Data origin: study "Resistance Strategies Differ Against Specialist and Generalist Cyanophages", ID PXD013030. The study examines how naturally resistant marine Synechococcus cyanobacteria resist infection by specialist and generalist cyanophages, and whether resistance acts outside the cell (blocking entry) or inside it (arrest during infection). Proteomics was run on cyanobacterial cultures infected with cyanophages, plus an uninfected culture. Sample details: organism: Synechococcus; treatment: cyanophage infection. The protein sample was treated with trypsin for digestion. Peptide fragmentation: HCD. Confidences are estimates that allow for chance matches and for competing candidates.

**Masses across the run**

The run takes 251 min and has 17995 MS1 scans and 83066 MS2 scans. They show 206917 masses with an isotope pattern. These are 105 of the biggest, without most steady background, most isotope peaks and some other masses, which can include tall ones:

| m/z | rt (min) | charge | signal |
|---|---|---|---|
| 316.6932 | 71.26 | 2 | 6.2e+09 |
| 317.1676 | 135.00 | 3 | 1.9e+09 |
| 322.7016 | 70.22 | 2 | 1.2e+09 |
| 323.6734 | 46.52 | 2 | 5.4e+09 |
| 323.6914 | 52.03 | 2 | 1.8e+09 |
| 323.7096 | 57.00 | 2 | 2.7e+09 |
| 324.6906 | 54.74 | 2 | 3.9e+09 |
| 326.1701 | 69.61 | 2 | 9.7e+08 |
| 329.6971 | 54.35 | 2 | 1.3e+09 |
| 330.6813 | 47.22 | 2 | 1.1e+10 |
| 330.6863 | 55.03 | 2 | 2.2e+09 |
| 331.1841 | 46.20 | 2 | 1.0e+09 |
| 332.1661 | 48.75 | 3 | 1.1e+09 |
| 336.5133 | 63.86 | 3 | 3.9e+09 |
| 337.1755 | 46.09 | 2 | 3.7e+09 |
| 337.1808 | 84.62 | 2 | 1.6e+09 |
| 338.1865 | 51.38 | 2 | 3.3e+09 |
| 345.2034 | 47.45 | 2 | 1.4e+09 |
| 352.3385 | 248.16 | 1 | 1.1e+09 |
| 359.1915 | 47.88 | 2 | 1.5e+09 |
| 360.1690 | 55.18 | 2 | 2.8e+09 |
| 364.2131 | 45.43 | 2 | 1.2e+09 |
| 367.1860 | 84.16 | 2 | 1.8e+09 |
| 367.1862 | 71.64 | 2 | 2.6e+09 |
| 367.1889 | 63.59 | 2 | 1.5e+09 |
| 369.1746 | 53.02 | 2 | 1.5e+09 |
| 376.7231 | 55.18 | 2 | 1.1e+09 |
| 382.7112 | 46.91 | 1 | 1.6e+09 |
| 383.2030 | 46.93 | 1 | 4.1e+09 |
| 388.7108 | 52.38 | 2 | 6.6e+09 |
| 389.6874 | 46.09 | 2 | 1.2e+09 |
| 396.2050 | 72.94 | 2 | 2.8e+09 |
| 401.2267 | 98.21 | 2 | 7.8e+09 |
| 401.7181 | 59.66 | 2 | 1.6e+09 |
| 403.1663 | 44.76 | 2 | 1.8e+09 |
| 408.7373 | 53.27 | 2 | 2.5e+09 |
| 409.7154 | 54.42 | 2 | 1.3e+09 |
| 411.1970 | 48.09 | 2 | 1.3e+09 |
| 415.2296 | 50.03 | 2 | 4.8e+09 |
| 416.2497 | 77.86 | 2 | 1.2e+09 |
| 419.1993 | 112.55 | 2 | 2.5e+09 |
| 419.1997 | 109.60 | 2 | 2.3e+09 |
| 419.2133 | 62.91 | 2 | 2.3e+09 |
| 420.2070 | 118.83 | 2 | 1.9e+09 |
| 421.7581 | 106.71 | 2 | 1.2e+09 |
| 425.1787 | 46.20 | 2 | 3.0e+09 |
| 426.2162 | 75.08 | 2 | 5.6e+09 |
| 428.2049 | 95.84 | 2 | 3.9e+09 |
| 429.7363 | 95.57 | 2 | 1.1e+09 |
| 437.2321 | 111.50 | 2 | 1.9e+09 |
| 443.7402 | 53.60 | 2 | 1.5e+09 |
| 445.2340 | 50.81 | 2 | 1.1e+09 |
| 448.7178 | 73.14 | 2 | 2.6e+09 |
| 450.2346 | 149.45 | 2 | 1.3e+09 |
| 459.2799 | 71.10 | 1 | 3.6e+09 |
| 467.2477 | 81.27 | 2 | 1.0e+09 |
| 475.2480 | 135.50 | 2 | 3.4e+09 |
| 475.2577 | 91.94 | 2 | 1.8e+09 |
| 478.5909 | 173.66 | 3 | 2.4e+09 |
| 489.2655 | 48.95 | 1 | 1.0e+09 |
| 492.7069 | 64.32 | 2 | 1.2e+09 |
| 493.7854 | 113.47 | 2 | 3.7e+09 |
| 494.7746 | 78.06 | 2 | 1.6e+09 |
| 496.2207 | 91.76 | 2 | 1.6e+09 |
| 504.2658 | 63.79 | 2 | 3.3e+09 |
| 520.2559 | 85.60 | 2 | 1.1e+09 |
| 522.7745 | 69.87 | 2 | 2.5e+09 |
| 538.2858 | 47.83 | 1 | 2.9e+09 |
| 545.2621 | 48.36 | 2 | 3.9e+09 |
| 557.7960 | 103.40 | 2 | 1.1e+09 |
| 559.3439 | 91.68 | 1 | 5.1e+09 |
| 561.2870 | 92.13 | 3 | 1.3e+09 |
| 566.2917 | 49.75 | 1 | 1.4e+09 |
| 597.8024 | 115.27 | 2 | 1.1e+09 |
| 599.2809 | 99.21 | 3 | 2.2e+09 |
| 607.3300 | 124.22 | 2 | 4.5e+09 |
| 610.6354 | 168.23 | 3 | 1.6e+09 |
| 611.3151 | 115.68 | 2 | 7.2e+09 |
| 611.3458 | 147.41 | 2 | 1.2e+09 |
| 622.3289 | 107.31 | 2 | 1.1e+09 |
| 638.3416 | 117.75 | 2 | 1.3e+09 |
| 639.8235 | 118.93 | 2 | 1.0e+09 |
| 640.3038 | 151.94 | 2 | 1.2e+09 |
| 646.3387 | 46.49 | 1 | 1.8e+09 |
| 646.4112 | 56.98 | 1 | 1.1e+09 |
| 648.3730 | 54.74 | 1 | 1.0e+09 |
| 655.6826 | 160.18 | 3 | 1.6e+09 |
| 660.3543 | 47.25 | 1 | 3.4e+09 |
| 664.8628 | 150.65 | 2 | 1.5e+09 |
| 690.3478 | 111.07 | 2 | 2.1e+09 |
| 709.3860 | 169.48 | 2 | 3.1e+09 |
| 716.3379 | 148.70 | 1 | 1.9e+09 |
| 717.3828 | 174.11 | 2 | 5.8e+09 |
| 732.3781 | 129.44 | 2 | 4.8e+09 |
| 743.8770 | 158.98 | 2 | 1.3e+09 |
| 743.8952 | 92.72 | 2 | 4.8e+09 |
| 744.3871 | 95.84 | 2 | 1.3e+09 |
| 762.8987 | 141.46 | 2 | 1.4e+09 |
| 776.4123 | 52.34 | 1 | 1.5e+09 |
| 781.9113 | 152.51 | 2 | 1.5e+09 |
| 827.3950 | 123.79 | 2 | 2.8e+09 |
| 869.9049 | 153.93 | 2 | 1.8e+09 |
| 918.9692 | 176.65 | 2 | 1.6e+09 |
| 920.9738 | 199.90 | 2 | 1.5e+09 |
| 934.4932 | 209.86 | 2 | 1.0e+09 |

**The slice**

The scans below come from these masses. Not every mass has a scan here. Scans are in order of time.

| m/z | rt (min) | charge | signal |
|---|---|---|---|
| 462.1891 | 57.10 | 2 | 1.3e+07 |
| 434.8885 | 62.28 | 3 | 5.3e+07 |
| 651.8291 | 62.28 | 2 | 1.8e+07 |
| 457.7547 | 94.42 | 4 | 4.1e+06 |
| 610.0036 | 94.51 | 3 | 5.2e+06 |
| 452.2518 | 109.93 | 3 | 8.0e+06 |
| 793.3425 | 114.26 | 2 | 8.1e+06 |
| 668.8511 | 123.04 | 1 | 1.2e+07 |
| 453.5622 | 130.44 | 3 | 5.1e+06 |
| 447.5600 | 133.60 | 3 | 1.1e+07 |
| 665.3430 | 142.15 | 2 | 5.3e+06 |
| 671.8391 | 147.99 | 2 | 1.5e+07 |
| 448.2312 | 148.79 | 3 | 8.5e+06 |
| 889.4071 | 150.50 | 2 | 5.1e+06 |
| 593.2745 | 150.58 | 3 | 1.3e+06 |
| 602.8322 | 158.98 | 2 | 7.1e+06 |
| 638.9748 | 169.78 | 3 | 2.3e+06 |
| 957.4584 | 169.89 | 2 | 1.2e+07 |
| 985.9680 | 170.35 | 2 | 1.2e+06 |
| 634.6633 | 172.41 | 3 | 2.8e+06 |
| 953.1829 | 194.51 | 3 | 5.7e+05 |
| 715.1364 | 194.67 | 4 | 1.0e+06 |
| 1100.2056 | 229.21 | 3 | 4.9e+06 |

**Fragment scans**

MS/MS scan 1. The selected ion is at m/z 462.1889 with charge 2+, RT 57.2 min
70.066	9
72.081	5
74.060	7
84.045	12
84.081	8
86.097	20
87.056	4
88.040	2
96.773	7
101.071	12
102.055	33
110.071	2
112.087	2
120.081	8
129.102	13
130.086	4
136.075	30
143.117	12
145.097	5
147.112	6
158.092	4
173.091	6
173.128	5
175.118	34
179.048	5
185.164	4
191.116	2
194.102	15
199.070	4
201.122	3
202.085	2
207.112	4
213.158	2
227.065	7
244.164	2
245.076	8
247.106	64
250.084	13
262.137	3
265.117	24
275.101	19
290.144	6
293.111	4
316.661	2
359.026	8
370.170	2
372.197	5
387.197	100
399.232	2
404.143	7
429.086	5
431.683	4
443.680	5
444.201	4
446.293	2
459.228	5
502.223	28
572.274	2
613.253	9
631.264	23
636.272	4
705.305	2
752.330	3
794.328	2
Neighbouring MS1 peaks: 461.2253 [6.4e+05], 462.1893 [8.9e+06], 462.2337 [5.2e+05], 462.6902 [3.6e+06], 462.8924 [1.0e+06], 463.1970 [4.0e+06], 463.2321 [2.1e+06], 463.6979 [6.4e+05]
Peptide matches:
* EYEDPDR: 0.99
Matched peaks:
ion	m/z
P immonium	70.066
E-H2O immonium	84.045
D immonium	88.040
a1	102.055
R-NH3 immonium	112.087
Y immonium	136.075
y1-NH3	158.092
y1	175.118
internal-ED-H2O	227.065
internal-ED	245.076
a2	265.117
b2-H2O	275.101
y2	290.144
b2	293.111
y3-NH3	370.170
y3	387.197
b3-H2O	404.143
y4	502.223
y5-H2O	613.253
y5	631.264
y6	794.328

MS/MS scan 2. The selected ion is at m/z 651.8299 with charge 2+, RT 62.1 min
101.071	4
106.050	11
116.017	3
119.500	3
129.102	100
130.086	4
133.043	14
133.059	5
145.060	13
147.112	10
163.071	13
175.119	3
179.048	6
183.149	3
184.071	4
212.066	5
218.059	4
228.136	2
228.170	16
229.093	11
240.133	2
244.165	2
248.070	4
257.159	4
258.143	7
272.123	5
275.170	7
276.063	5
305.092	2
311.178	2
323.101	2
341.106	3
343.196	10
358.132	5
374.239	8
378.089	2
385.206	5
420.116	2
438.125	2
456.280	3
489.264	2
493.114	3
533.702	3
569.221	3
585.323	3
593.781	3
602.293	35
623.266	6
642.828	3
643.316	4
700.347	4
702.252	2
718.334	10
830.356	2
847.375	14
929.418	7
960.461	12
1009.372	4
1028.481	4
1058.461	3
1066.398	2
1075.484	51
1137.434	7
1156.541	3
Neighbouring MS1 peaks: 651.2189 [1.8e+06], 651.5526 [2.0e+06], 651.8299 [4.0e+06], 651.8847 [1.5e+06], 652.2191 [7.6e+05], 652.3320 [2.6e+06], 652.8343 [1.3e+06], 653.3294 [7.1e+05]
Peptide matches:
* VKDLEDNDVQK: 0.99
Matched peaks:
ion	m/z
Q immonium	101.071
y1-H2O	129.102
y1-NH3	130.086
y1	147.112
b2	228.170
y2-H2O	257.159
y2-NH3	258.143
y2	275.170
b3	343.196
y3	374.239
b4	456.280
y4	489.264
b5	585.323
y10-NH3²⁺	593.781
y10²⁺	602.293
p-H2O²⁺	642.828
p-NH3²⁺	643.316
b6	700.347
y6	718.334
y7-NH3	830.356
y7	847.375
b8	929.418
y8	960.461
b9	1028.481
y9-NH3	1058.461
y9	1075.484
b10	1156.541

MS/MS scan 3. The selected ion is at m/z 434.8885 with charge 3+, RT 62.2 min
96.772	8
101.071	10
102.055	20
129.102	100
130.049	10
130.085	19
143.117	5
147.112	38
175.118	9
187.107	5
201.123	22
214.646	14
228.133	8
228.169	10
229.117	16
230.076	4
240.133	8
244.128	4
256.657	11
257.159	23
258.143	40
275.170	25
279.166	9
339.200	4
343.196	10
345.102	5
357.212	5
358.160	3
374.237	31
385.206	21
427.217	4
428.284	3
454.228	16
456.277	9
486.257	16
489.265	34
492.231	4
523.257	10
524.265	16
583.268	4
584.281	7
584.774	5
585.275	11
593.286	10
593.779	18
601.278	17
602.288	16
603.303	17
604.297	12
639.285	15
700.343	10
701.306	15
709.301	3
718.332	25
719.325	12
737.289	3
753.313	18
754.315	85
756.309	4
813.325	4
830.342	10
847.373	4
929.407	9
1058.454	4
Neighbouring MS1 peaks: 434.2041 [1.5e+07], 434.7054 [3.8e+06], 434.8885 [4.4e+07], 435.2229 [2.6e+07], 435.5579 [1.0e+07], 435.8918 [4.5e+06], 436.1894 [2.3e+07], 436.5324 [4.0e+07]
Same neutral mass as scan 2, in a different charge state and at about the same time. The peaks in common include scan 2's b8, y1, y2, y3, y4, y6, y7 and y10²⁺.
Peptide matches:
* VKDLEDNDVQK: 0.99
Matched peaks:
ion	m/z
Q immonium	101.071
E immonium	102.055
y1-H2O	129.102
y1-NH3	130.085
y1	147.112
b2	228.169
y2-H2O	257.159
y2-NH3	258.143
y2	275.170
b3	343.196
internal-DND	345.102
y3-NH3	357.212
internal-DLE	358.160
y3	374.237
a4	428.284
b4	456.277
y4	489.265
y10-H2O²⁺	593.286
y10-NH3²⁺	593.779
y10²⁺	602.288
y5	603.303
b6	700.343
y6-NH3	701.306
y6	718.332
y7-NH3	830.342
y7	847.373
b8	929.407
y9-NH3	1058.454

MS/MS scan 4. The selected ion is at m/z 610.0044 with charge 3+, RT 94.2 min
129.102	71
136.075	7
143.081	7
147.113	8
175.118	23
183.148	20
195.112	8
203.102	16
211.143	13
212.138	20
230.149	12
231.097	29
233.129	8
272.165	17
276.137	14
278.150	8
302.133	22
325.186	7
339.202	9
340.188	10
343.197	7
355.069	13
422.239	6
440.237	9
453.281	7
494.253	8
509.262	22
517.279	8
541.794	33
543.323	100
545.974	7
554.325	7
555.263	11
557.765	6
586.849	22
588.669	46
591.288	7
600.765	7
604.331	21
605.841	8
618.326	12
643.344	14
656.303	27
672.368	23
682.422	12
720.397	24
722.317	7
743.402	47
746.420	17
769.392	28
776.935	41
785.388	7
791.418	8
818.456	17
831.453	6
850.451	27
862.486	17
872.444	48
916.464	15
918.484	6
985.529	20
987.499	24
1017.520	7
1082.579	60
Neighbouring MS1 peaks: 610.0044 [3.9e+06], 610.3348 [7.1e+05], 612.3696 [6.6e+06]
Peptide matches:
* KM(+15.99)IGATKPLEAEPGTIR: 0.99
Matched peaks:
ion	m/z
y1	175.118
internal-PL-CO	183.148
b3²⁺	195.112
internal-PL	211.143
b2-CH4SO	212.138
internal-TK	230.149
y5²⁺	272.165
b2	276.137
internal-PLE	340.188
internal-IGAT	343.197
b8²⁺	422.239
b5-CH4SO	453.281
b5	517.279
y10²⁺	541.794
y5	543.323
b6-CH4SO	554.325
p-CH4SO³⁺	588.669
p-NH3³⁺	604.331
y11²⁺	605.841
b6	618.326
b12²⁺	643.344
y6	672.368
b7-CH4SO	682.422
y14²⁺	720.397
y7	743.402
b7	746.420
y15²⁺	776.935
y16-CH4SO²⁺	818.456
y16²⁺	850.451
y8	872.444
y9	985.529
y10	1082.579

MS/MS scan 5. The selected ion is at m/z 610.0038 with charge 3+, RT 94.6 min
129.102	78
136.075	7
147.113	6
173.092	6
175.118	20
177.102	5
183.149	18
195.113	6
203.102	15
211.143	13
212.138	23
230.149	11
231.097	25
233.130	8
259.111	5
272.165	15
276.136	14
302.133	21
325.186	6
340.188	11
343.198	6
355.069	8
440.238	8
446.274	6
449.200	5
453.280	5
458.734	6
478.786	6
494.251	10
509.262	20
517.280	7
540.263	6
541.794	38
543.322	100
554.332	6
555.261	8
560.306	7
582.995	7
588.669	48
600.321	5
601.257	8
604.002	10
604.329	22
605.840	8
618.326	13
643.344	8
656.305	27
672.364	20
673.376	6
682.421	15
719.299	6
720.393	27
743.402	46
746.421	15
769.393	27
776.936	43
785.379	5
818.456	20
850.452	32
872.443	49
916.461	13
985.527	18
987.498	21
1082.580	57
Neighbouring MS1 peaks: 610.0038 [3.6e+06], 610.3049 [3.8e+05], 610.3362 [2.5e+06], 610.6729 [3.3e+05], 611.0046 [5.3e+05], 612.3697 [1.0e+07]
The same precursor as scan 4 and at about the same time. Recurring here: that scan's y7, y8, y9, y10, y10²⁺, y11²⁺, y15²⁺ and y16²⁺.
Peptide matches:
* KM(+15.99)IGATKPLEAEPGTIR: 0.99
Matched peaks:
ion	m/z
internal-AT	173.092
y1	175.118
internal-PL-CO	183.149
b3²⁺	195.113
internal-PL	211.143
b2-CH4SO	212.138
internal-TK	230.149
b2-NH3	259.111
y5²⁺	272.165
b2	276.136
internal-PLE	340.188
internal-IGAT	343.198
y4	446.274
b5-CH4SO	453.280
b9²⁺	478.786
b5	517.280
internal-PLEAE	540.263
y10²⁺	541.794
y5	543.322
b6-CH4SO	554.332
p-CH4SO³⁺	588.669
b6-H2O	600.321
p-H2O³⁺	604.002
p-NH3³⁺	604.329
y11²⁺	605.840
b6	618.326
b12²⁺	643.344
y6	672.364
b7-CH4SO	682.421
y7	743.402
b7	746.421
y15²⁺	776.936
y16-CH4SO²⁺	818.456
y16²⁺	850.452
y8	872.443
y9	985.527
y10	1082.580

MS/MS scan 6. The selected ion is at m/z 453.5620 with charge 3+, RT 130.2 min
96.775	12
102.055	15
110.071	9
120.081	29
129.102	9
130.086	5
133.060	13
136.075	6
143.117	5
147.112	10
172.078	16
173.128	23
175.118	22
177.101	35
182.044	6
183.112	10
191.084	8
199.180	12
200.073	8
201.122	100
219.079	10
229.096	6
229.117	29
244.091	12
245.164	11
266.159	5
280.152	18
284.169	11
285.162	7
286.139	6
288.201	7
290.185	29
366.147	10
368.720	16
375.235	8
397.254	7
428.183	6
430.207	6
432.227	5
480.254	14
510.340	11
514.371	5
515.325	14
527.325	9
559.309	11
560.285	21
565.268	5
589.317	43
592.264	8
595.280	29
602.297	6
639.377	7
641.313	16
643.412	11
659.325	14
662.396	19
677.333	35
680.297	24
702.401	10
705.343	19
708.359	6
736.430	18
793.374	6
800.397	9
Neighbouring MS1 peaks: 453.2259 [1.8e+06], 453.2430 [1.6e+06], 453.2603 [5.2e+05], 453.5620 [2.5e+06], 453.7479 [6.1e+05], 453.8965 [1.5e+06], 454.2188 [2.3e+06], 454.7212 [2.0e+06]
Peptide matches:
* M(+15.99)AFQEPELLHK: 0.99
Matched peaks:
ion	m/z
E immonium	102.055
H immonium	110.071
F immonium	120.081
y1-H2O	129.102
y1-NH3	130.086
y1	147.112
a2	191.084
b2	219.079
y2-H2O	266.159
y2	284.169
b3	366.147
y6²⁺	368.720
y3	397.254
b4-CH4SO	430.207
p-CH4SO³⁺	432.227
y4	510.340
y5	639.377
y6	736.430

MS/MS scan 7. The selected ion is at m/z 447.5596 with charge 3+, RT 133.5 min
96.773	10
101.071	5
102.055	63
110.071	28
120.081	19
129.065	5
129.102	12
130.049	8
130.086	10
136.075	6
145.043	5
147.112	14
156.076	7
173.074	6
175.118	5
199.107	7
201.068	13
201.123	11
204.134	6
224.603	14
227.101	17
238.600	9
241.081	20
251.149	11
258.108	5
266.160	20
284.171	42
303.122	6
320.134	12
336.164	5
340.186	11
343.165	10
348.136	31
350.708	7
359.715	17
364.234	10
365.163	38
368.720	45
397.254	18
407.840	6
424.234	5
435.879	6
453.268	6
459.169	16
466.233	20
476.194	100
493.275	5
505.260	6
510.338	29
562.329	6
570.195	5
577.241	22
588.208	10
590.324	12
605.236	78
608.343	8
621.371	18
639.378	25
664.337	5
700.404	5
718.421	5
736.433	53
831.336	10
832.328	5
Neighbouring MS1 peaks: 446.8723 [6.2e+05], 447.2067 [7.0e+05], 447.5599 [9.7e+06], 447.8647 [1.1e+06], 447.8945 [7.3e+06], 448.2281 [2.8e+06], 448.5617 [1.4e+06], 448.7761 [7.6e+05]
Peptide matches:
* M(+15.99)AFQE(-18.01)PELLHK: 0.45
* anything else: 0.55
Matched peaks:
ion	m/z
Q immonium	101.071
E immonium	102.055
H immonium	110.071
F immonium	120.081
y1-H2O	129.102
y1-NH3	130.086
y1	147.112
internal-PE-CO	199.107
b2-H2O	201.068
internal-PE	227.101
internal-LH	251.149
y2-H2O	266.160
y2	284.171
internal-PEL	340.186
b3-H2O	348.136
y6-H2O²⁺	359.715
internal-LLH	364.234
y6²⁺	368.720
y3	397.254
y7²⁺	424.234
internal-PELL	453.268
b4-H2O	476.194
internal-ELLH	493.275
y4	510.338
a5	577.241
b5-NH3	588.208
internal-PELLH	590.324
b5	605.236
y5-H2O	621.371
y5	639.378
y6-H2O	718.421
y6	736.433
b7	831.336

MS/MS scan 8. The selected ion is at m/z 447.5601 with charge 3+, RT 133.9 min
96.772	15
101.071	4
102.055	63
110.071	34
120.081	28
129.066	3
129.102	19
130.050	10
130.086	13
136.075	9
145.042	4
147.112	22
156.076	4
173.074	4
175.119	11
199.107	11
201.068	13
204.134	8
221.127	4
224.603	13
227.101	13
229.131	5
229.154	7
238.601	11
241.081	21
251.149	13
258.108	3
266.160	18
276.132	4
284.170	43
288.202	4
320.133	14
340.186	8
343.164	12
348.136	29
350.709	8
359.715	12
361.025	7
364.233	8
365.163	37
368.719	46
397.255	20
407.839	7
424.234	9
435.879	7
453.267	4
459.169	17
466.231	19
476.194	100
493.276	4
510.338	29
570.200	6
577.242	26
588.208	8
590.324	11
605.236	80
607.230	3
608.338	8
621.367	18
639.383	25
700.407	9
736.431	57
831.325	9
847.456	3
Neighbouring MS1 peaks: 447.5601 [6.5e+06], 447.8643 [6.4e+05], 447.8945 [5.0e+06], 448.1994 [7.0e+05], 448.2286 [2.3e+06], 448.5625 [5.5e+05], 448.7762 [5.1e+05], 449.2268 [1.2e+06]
Peptide matches:
* M(+15.99)AFQE(-18.01)PELLHK: 0.30
* anything else: 0.70
Matched peaks:
ion	m/z
Q immonium	101.071
E immonium	102.055
H immonium	110.071
F immonium	120.081
y1-H2O	129.102
y1-NH3	130.086
y1	147.112
internal-PE-CO	199.107
b2-H2O	201.068
internal-PE	227.101
internal-LH	251.149
y2-H2O	266.160
internal-FQ	276.132
y2	284.170
internal-PEL	340.186
b3-H2O	348.136
y6-H2O²⁺	359.715
internal-LLH	364.233
y6²⁺	368.719
y3	397.255
y7²⁺	424.234
internal-PELL	453.267
b4-H2O	476.194
internal-ELLH	493.276
y4	510.338
a5	577.242
b5-NH3	588.208
internal-PELLH	590.324
b5	605.236
y5-H2O	621.367
y5	639.383
y6	736.431
b7	831.325
y7	847.456

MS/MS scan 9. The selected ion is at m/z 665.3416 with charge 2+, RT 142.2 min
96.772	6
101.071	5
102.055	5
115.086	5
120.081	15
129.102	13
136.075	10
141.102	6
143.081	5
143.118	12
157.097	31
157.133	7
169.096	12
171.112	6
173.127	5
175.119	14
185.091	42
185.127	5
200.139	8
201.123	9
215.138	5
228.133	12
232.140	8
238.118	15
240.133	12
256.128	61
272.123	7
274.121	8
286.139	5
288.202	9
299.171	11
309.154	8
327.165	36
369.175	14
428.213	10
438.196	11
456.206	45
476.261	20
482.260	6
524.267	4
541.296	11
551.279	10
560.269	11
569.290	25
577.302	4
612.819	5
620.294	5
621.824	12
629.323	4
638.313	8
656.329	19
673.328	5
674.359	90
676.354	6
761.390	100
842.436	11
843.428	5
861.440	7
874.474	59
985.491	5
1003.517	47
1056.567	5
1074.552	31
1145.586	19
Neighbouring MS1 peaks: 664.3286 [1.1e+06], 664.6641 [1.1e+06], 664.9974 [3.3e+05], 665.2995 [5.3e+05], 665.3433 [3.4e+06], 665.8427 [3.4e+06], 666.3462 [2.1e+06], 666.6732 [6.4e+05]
Peptide matches:
* SPAAELSPTPFGR: 0.99
Matched peaks:
ion	m/z
E immonium	102.055
internal-AA-CO	115.086
F immonium	120.081
internal-PA-CO	141.102
internal-AA	143.081
a2	157.097
internal-PA	169.096
internal-LS-CO	173.127
y1	175.119
b2	185.091
internal-LS	201.123
a3	228.133
y2	232.140
b3-H2O	238.118
internal-PAA	240.133
b3	256.128
internal-AAE	272.123
internal-SPT	286.139
a4	299.171
b4-H2O	309.154
b4	327.165
internal-PAAE	369.175
a5	428.213
b5-H2O	438.196
b5	456.206
y4	476.261
internal-PAAEL	482.260
a6	541.296
b6-H2O	551.279
b6	569.290
y5	577.302
y12-H2O²⁺	612.819
y12²⁺	621.824
b7-H2O	638.313
y6	674.359
y7	761.390
y8	874.474
y9	1003.517
y10	1074.552
y11	1145.586

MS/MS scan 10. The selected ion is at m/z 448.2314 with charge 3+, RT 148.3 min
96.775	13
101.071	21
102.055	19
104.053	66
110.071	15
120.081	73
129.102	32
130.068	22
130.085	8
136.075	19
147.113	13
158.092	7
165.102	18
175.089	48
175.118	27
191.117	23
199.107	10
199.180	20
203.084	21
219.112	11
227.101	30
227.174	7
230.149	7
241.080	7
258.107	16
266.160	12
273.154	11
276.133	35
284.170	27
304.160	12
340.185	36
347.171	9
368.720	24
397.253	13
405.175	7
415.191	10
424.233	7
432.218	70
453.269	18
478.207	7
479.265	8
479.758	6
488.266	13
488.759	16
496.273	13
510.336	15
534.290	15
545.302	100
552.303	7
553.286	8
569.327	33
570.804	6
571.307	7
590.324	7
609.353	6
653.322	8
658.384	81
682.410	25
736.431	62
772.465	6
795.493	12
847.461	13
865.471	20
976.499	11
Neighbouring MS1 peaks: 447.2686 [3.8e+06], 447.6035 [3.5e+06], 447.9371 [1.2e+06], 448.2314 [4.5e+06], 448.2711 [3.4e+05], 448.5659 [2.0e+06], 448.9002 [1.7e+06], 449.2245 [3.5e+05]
Relative to scan 6, the neutral mass is about 15.99 Da lighter. Recurring here: that scan's y1, y2, y3, y4, y6 and y6²⁺. Moved by the same mass: scan 6's b2 to 203.084.
Peptide matches:
* MAFQEPELLHK: 0.99
Matched peaks:
ion	m/z
Q immonium	101.071
E immonium	102.055
M immonium	104.053
H immonium	110.071
F immonium	120.081
y1-H2O	129.102
y1-NH3	130.085
y1	147.113
a2	175.089
b2	203.084
y2-H2O	266.160
y2	284.170
internal-PEL	340.185
internal-AFQ	347.171
y6²⁺	368.720
y3	397.253
internal-FQE	405.175
y7-H2O²⁺	424.233
internal-PELL	453.269
b4	478.207
y8-H2O²⁺	488.266
y8-NH3²⁺	488.759
y4	510.336
y9²⁺	570.804
y9²⁺ 13C	571.307
internal-PELLH	590.324
y6	736.431
y7-H2O	847.461
y7	865.471
y8-NH3	976.499

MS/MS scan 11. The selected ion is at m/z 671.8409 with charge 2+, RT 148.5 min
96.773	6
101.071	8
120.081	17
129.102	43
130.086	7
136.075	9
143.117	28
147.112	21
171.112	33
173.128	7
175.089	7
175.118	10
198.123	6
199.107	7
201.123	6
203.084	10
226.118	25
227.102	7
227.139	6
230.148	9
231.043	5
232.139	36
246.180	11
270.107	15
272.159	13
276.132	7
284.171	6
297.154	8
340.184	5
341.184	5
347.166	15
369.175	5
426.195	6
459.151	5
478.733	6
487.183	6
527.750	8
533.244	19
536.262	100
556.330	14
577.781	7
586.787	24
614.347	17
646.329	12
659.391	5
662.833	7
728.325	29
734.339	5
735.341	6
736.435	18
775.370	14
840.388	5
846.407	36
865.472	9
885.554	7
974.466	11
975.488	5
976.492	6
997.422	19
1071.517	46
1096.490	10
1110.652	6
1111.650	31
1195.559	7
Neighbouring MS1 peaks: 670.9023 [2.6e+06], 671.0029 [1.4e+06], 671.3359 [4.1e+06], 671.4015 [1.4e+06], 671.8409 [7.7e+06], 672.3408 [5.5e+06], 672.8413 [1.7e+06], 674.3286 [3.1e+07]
Same neutral mass as scan 10, at another charge and at about the same time. Shared peaks include that scan's b2, y1, y2, y6 and y7.
Peptide matches:
* MAFQEPELLHK: 0.90
Matched peaks:
ion	m/z
Q immonium	101.071
F immonium	120.081
y1-H2O	129.102
y1-NH3	130.086
y1	147.112
a2	175.089
b2	203.084
y2	284.171
p-H2O²⁺	662.833
y6	736.435
y7	865.472
y8-NH3	976.492

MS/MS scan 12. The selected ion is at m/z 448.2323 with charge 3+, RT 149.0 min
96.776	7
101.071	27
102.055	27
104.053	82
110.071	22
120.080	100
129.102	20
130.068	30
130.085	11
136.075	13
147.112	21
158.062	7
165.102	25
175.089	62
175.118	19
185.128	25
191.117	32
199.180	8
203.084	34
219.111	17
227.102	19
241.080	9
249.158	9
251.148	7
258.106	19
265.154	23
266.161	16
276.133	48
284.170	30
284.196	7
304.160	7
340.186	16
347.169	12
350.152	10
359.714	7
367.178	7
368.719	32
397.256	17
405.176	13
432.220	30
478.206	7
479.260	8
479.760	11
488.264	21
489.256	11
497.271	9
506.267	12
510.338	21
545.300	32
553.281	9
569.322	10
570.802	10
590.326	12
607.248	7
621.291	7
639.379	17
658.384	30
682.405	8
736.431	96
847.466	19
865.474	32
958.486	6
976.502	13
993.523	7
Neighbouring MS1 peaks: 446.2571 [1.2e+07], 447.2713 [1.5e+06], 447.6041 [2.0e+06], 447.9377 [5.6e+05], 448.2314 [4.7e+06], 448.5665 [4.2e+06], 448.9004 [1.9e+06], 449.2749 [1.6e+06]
Same precursor as scan 10. Recurring here: that scan's y1, y2, y3, y4, y6, y6²⁺, y7 and y9²⁺.
Peptide matches:
* MAFQEPELLHK: 0.99
Matched peaks:
ion	m/z
Q immonium	101.071
E immonium	102.055
M immonium	104.053
H immonium	110.071
F immonium	120.080
y1-H2O	129.102
y1-NH3	130.085
y1	147.112
a2	175.089
internal-AF-CO	191.117
b2	203.084
internal-AF	219.111
internal-EP	227.102
internal-LH	251.148
internal-QE	258.106
y2-H2O	266.161
internal-FQ	276.133
y2	284.170
internal-PEL	340.186
internal-AFQ	347.169
b3	350.152
y6-H2O²⁺	359.714
y6²⁺	368.719
y3	397.256
internal-FQE	405.176
b4	478.206
y8-H2O²⁺	488.264
y8²⁺	497.271
y4	510.338
y9²⁺	570.802
internal-PELLH	590.326
b5	607.248
y5	639.379
y6	736.431
y7-H2O	847.466
y7	865.474
y8-NH3	976.502
y8	993.523

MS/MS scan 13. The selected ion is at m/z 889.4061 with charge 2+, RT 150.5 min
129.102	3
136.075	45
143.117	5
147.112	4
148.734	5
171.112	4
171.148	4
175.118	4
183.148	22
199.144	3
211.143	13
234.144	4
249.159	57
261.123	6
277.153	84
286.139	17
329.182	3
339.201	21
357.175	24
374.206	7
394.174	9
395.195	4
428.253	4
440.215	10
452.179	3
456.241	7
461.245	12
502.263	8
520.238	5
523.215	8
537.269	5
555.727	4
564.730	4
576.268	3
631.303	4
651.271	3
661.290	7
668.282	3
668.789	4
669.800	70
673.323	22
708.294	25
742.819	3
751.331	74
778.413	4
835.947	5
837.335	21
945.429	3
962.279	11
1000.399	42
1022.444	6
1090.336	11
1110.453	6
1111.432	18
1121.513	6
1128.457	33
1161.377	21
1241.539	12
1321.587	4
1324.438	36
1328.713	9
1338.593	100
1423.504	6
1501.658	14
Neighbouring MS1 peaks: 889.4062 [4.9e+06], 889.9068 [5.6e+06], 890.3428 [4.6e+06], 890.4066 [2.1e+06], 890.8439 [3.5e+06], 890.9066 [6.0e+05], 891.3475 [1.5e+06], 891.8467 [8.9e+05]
Peptide matches:
* LYYPIQYEGQEC(+57.02)SK: 0.99
Matched peaks:
ion	m/z
y1-H2O	129.102
Y immonium	136.075
y1	147.112
internal-PI-CO	183.148
internal-PI	211.143
y2	234.144
a2	249.159
internal-YP	261.123
b2	277.153
internal-PIQ	339.201
internal-YPI	374.206
y3	394.174
b3	440.215
internal-YPIQ	502.263
y4	523.215
b4	537.269
y9-H2O²⁺	555.727
y9²⁺	564.730
internal-PIQYE	631.303
y5	651.271
y11-NH3²⁺	661.290
y11²⁺	669.800
y6	708.294
y12-NH3²⁺	742.819
y12²⁺	751.331
b6	778.413
y7	837.335
y8	1000.399
y9-H2O	1110.453
y9-NH3	1111.432
y9	1128.457
y10	1241.539
y11	1338.593
y12	1501.658

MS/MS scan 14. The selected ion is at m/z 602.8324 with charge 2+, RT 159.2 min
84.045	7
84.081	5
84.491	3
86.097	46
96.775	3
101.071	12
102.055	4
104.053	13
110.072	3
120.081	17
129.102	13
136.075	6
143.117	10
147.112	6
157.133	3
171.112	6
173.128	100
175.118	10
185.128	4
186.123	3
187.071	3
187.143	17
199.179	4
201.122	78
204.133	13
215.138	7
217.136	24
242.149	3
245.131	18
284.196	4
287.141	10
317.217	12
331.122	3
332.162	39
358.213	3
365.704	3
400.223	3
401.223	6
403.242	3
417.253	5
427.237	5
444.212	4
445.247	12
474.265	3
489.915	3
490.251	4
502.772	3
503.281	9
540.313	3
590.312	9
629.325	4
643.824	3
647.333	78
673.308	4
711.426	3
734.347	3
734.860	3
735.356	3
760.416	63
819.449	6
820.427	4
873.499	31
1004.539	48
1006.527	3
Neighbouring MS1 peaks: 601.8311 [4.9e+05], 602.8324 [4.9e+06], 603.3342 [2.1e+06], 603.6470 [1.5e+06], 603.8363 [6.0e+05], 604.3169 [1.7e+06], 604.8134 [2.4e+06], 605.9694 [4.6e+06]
Peptide matches:
* TVMLLGSGELGK: 0.99
Matched peaks:
ion	m/z
E-H2O immonium	84.045
K-NH3 immonium	84.081
L/I immonium	86.097
E immonium	102.055
M immonium	104.053
y1-H2O	129.102
internal-LG-CO	143.117
y1	147.112
internal-LG	171.112
a2	173.128
y2-H2O	186.123
internal-GE	187.071
b2	201.122
y2	204.133
internal-ML-CO	217.136
internal-ML	245.131
internal-LLG	284.196
y3	317.217
internal-GSGE	331.122
b3	332.162
internal-MLL	358.213
a4	417.253
b4-H2O	427.237
b4	445.247
y10²⁺	502.772
y5	503.281
b5-H2O	540.313
y6	590.312
y7-H2O	629.325
y7	647.333
y8	760.416
y9	873.499
y10	1004.539

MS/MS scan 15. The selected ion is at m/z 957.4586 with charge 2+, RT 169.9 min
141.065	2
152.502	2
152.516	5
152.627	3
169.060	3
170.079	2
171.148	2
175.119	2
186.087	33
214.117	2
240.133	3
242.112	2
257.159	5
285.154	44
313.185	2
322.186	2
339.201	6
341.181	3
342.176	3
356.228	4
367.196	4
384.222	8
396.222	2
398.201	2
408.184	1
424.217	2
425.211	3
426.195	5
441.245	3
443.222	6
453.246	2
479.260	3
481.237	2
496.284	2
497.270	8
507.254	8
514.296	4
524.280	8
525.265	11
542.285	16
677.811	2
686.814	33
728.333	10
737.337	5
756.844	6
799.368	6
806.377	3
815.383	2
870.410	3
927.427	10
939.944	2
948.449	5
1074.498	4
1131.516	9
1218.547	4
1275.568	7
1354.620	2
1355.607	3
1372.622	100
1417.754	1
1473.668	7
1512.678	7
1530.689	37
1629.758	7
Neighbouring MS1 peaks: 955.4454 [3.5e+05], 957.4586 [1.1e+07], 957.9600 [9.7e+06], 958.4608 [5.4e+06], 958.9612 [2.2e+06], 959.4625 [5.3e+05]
Peptide matches:
* ANVVGTPGSGFGAAGEGYFR: 0.98
Matched peaks:
ion	m/z
b2-NH3	169.060
y1	175.119
b2	186.087
internal-NV	214.117
internal-PGS	242.112
a3	257.159
b3	285.154
internal-NVV	313.185
y2	322.186
a4	356.228
b4-NH3	367.196
b4	384.222
b5-NH3	424.217
b5	441.245
a6	514.296
b6-H2O	524.280
b6-NH3	525.265
b6	542.285
y14-H2O²⁺	677.811
y14²⁺	686.814
y6	728.333
y15²⁺	737.337
y16-H2O²⁺	756.844
y7	799.368
y17-H2O²⁺	806.377
y17²⁺	815.383
y8	870.410
y9	927.427
p-H2O²⁺	948.449
y10	1074.498
y11	1131.516
y12	1218.547
y13	1275.568
b16-H2O	1354.620
b16-NH3	1355.607
y15	1473.668
y16-H2O	1512.678
y16	1530.689
y17	1629.758

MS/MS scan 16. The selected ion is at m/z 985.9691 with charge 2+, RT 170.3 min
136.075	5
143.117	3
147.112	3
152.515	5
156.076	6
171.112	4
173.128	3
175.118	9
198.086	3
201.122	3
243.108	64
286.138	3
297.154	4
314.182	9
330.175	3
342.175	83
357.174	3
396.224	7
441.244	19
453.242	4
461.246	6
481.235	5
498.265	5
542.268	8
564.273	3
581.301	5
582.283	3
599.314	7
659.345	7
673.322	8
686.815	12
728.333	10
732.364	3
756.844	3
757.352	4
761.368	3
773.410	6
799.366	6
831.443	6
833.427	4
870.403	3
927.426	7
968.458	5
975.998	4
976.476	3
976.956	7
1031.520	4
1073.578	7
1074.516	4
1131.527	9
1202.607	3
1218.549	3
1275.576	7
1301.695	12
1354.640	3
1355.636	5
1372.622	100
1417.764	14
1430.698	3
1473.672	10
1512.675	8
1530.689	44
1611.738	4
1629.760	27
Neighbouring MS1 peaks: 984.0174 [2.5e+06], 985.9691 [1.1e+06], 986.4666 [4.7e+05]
Relative to scan 15, the neutral mass is about 57.02 Da heavier. The peaks in common include scan 15's y9, y11, y12, y13, y14²⁺, y15, y16 and y17. Moved by the same mass: that scan's b2 to 243.108, b3 to 342.175, b4 to 441.244, b5 to 498.265, b6 to 599.314.
Peptide matches:
* (+57.02)-ANVVGTPGSGFGAAGEGYFR: 0.75
* anything else: 0.25
Matched peaks:
ion	m/z
Y immonium	136.075
y1	175.118
b2	243.108
a3	314.182
b3	342.175
b4	441.244
b5-NH3	481.235
b5	498.265
y4	542.268
b6-H2O	581.301
b6-NH3	582.283
b6	599.314
y14²⁺	686.815
y6	728.333
y16-H2O²⁺	756.844
y16-H2O²⁺ 13C	757.352
y7	799.366
y8	870.403
y9	927.426
p-H2O²⁺	976.956
y11	1131.527
y12	1218.549
y13	1275.576
y14	1372.622
y15	1473.672
y16-H2O	1512.675
y16	1530.689
y17-H2O	1611.738
y17	1629.760

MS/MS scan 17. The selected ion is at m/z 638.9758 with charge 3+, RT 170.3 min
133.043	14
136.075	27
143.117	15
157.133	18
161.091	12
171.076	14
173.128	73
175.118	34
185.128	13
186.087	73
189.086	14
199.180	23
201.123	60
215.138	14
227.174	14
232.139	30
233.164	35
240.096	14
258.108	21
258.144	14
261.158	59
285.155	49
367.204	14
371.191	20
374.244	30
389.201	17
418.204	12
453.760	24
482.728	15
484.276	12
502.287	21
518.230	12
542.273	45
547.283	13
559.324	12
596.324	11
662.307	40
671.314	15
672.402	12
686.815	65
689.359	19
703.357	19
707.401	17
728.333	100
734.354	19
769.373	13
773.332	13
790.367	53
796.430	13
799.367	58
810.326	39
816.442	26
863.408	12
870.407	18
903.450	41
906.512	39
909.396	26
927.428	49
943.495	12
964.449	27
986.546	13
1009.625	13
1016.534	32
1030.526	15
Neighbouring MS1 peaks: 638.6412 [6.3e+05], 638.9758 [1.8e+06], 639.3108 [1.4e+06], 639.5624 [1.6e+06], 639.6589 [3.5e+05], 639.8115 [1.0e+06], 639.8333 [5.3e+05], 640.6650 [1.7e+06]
Peptide matches:
* ANVVGTPGSGFGAAGEGYFR selected as M+1: 0.99
Matched peaks:
ion	m/z
Y immonium	136.075
y1	175.118
b2	186.087
internal-AGE-H2O	240.096
internal-AGE	258.108
internal-VGT	258.144
b3	285.155
y4	542.273
y5	671.314
y14²⁺	686.815
y6	728.333
y7	799.367
y8	870.407
y9	927.428

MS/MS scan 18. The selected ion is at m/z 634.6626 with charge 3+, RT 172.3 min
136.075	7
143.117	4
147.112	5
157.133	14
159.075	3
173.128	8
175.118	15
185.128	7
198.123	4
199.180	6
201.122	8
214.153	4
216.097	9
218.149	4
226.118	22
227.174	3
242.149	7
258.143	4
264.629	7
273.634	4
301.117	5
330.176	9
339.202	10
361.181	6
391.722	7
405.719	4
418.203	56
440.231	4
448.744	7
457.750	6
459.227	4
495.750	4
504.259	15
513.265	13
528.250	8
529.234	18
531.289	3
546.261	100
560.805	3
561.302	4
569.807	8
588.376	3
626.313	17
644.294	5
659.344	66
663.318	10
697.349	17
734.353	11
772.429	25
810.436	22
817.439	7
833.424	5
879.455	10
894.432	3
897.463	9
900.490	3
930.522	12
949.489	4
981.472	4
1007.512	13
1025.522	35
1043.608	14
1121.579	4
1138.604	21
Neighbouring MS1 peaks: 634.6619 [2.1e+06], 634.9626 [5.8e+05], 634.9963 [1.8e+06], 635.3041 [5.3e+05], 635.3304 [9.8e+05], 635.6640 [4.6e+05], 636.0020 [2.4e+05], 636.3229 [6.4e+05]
Peptide matches: unassigned

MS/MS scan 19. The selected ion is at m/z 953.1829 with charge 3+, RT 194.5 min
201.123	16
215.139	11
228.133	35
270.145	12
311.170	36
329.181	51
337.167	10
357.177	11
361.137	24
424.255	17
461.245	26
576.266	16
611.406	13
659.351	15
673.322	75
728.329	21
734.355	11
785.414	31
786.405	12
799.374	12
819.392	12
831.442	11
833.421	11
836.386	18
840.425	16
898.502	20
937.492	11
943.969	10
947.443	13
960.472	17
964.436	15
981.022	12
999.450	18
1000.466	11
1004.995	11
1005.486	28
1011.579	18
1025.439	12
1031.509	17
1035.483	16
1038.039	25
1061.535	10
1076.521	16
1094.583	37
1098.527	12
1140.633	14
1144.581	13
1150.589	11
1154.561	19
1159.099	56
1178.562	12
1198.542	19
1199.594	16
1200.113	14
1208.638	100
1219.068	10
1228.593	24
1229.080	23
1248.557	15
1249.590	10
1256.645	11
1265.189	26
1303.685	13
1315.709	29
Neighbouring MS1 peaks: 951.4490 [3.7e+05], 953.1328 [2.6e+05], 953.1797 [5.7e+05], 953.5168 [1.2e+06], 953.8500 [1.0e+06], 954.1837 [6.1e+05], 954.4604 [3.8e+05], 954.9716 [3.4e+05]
Peptide matches:
* LNTIVELNSNTINKYELITETGHLK: 0.99
Matched peaks:
ion	m/z
internal-TI	215.139
b2	228.133
b3-H2O	311.170
b3	329.181
internal-ELN	357.177
b4-H2O	424.255
y7	785.414
y8	898.502
y16²⁺	937.492
y17²⁺	981.022
y9	1011.579
y18²⁺	1038.039
y19²⁺	1094.583
y10	1140.633
y20-NH3²⁺	1150.589
y20²⁺	1159.099
y21-NH3²⁺	1200.113
y21²⁺	1208.638
y22-NH3²⁺	1256.645
y22²⁺	1265.189
y11	1303.685
y23²⁺	1315.709

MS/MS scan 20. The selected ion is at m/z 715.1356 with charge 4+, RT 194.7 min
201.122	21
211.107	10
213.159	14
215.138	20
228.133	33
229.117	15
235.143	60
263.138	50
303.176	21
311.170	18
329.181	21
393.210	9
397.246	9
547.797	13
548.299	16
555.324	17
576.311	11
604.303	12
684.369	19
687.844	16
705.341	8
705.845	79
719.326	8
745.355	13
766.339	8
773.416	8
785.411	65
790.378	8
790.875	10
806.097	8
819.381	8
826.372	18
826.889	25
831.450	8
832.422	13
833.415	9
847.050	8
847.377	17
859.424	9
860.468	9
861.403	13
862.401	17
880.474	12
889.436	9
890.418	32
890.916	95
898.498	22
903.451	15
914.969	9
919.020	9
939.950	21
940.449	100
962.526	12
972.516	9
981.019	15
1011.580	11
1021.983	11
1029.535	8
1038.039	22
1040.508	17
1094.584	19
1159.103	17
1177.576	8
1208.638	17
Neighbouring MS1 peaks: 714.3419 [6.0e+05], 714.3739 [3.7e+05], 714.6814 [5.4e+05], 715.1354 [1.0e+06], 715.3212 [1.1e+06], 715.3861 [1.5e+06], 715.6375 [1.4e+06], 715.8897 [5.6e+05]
The same neutral mass as scan 19, at another charge and at about the same time. The peaks in common include scan 19's y7, y8, y9, y17²⁺, y18²⁺, y19²⁺, y20²⁺ and y21²⁺.
Peptide matches:
* LNTIVELNSNTINKYELITETGHLK: 0.99
Matched peaks:
ion	m/z
b2-NH3	211.107
b2	228.133
b3-H2O	311.170
b3	329.181
y7²⁺	393.210
y5	555.324
y6	684.369
y13²⁺	773.416
y7	785.411
y21³⁺	806.097
y15²⁺	880.474
y8	898.498
b16-H2O²⁺	914.969
y17²⁺	981.019
y9	1011.580
y18-NH3²⁺	1029.535
y18²⁺	1038.039
y19²⁺	1094.584
y20²⁺	1159.103
y21²⁺	1208.638

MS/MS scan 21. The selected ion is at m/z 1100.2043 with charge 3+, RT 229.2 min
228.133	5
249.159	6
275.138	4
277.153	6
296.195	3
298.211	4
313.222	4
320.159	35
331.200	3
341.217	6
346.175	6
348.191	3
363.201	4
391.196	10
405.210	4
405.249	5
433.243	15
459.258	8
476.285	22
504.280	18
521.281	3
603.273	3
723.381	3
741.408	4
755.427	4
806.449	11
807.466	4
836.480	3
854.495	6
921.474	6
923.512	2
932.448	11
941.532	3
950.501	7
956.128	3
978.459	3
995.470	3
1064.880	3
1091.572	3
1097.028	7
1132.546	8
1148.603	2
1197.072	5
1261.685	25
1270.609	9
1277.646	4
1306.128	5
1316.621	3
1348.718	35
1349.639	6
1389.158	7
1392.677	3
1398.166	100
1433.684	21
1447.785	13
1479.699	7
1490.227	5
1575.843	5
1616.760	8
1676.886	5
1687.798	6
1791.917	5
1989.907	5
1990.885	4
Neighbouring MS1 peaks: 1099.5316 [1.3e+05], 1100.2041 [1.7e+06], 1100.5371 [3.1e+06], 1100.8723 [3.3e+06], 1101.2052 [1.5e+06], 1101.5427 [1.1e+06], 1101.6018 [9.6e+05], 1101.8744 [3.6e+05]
Peptide matches:
* GVYLAPSAFEAGFTSLAHSDENIDATIQAFR: 0.99
Matched peaks:
ion	m/z
internal-NI	228.133
internal-YL-CO	249.159
internal-YL	277.153
b3	320.159
internal-YLA	348.191
a4	405.249
b4	433.243
a5	476.285
b5	504.280
y4	521.281
internal-PSAFEA	603.273
y7	806.449
y8	921.474
y20²⁺	1097.028
y21²⁺	1132.546
y10	1148.603
y22²⁺	1197.072
y23²⁺	1270.609
y11	1277.646
y24²⁺	1306.128
y25²⁺	1349.639
y26-H2O²⁺	1389.158
y12	1392.677
y26²⁺	1398.166
y27²⁺	1433.684
y13	1479.699
y28²⁺	1490.227
y14	1616.760
y15	1687.798

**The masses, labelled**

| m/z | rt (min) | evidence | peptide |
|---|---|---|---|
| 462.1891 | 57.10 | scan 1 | EYEDPDR |
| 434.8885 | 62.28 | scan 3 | VKDLEDNDVQK |
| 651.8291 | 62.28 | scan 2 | VKDLEDNDVQK |
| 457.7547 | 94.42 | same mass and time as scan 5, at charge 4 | KM(+15.99)IGATKPLEAEPGTIR |
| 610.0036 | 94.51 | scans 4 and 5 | KM(+15.99)IGATKPLEAEPGTIR |
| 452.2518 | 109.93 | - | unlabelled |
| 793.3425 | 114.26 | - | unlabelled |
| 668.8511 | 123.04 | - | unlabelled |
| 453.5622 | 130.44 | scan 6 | M(+15.99)AFQEPELLHK |
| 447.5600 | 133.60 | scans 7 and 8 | M(+15.99)AFQE(-18.01)PELLHK (only a guess) |
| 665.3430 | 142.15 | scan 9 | SPAAELSPTPFGR |
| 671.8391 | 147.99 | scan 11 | MAFQEPELLHK |
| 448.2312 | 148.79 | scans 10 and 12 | MAFQEPELLHK |
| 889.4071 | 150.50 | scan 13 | LYYPIQYEGQEC(+57.02)SK |
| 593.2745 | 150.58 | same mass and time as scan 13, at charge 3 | LYYPIQYEGQEC(+57.02)SK |
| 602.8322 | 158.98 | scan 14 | TVMLLGSGELGK |
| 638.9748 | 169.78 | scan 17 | ANVVGTPGSGFGAAGEGYFR selected as M+1 |
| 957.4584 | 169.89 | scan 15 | ANVVGTPGSGFGAAGEGYFR |
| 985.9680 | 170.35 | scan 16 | (+57.02)-ANVVGTPGSGFGAAGEGYFR (uncertain) |
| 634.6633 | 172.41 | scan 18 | unlabelled |
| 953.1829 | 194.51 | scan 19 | LNTIVELNSNTINKYELITETGHLK |
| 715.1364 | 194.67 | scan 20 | LNTIVELNSNTINKYELITETGHLK |
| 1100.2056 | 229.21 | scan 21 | GVYLAPSAFEAGFTSLAHSDENIDATIQAFR |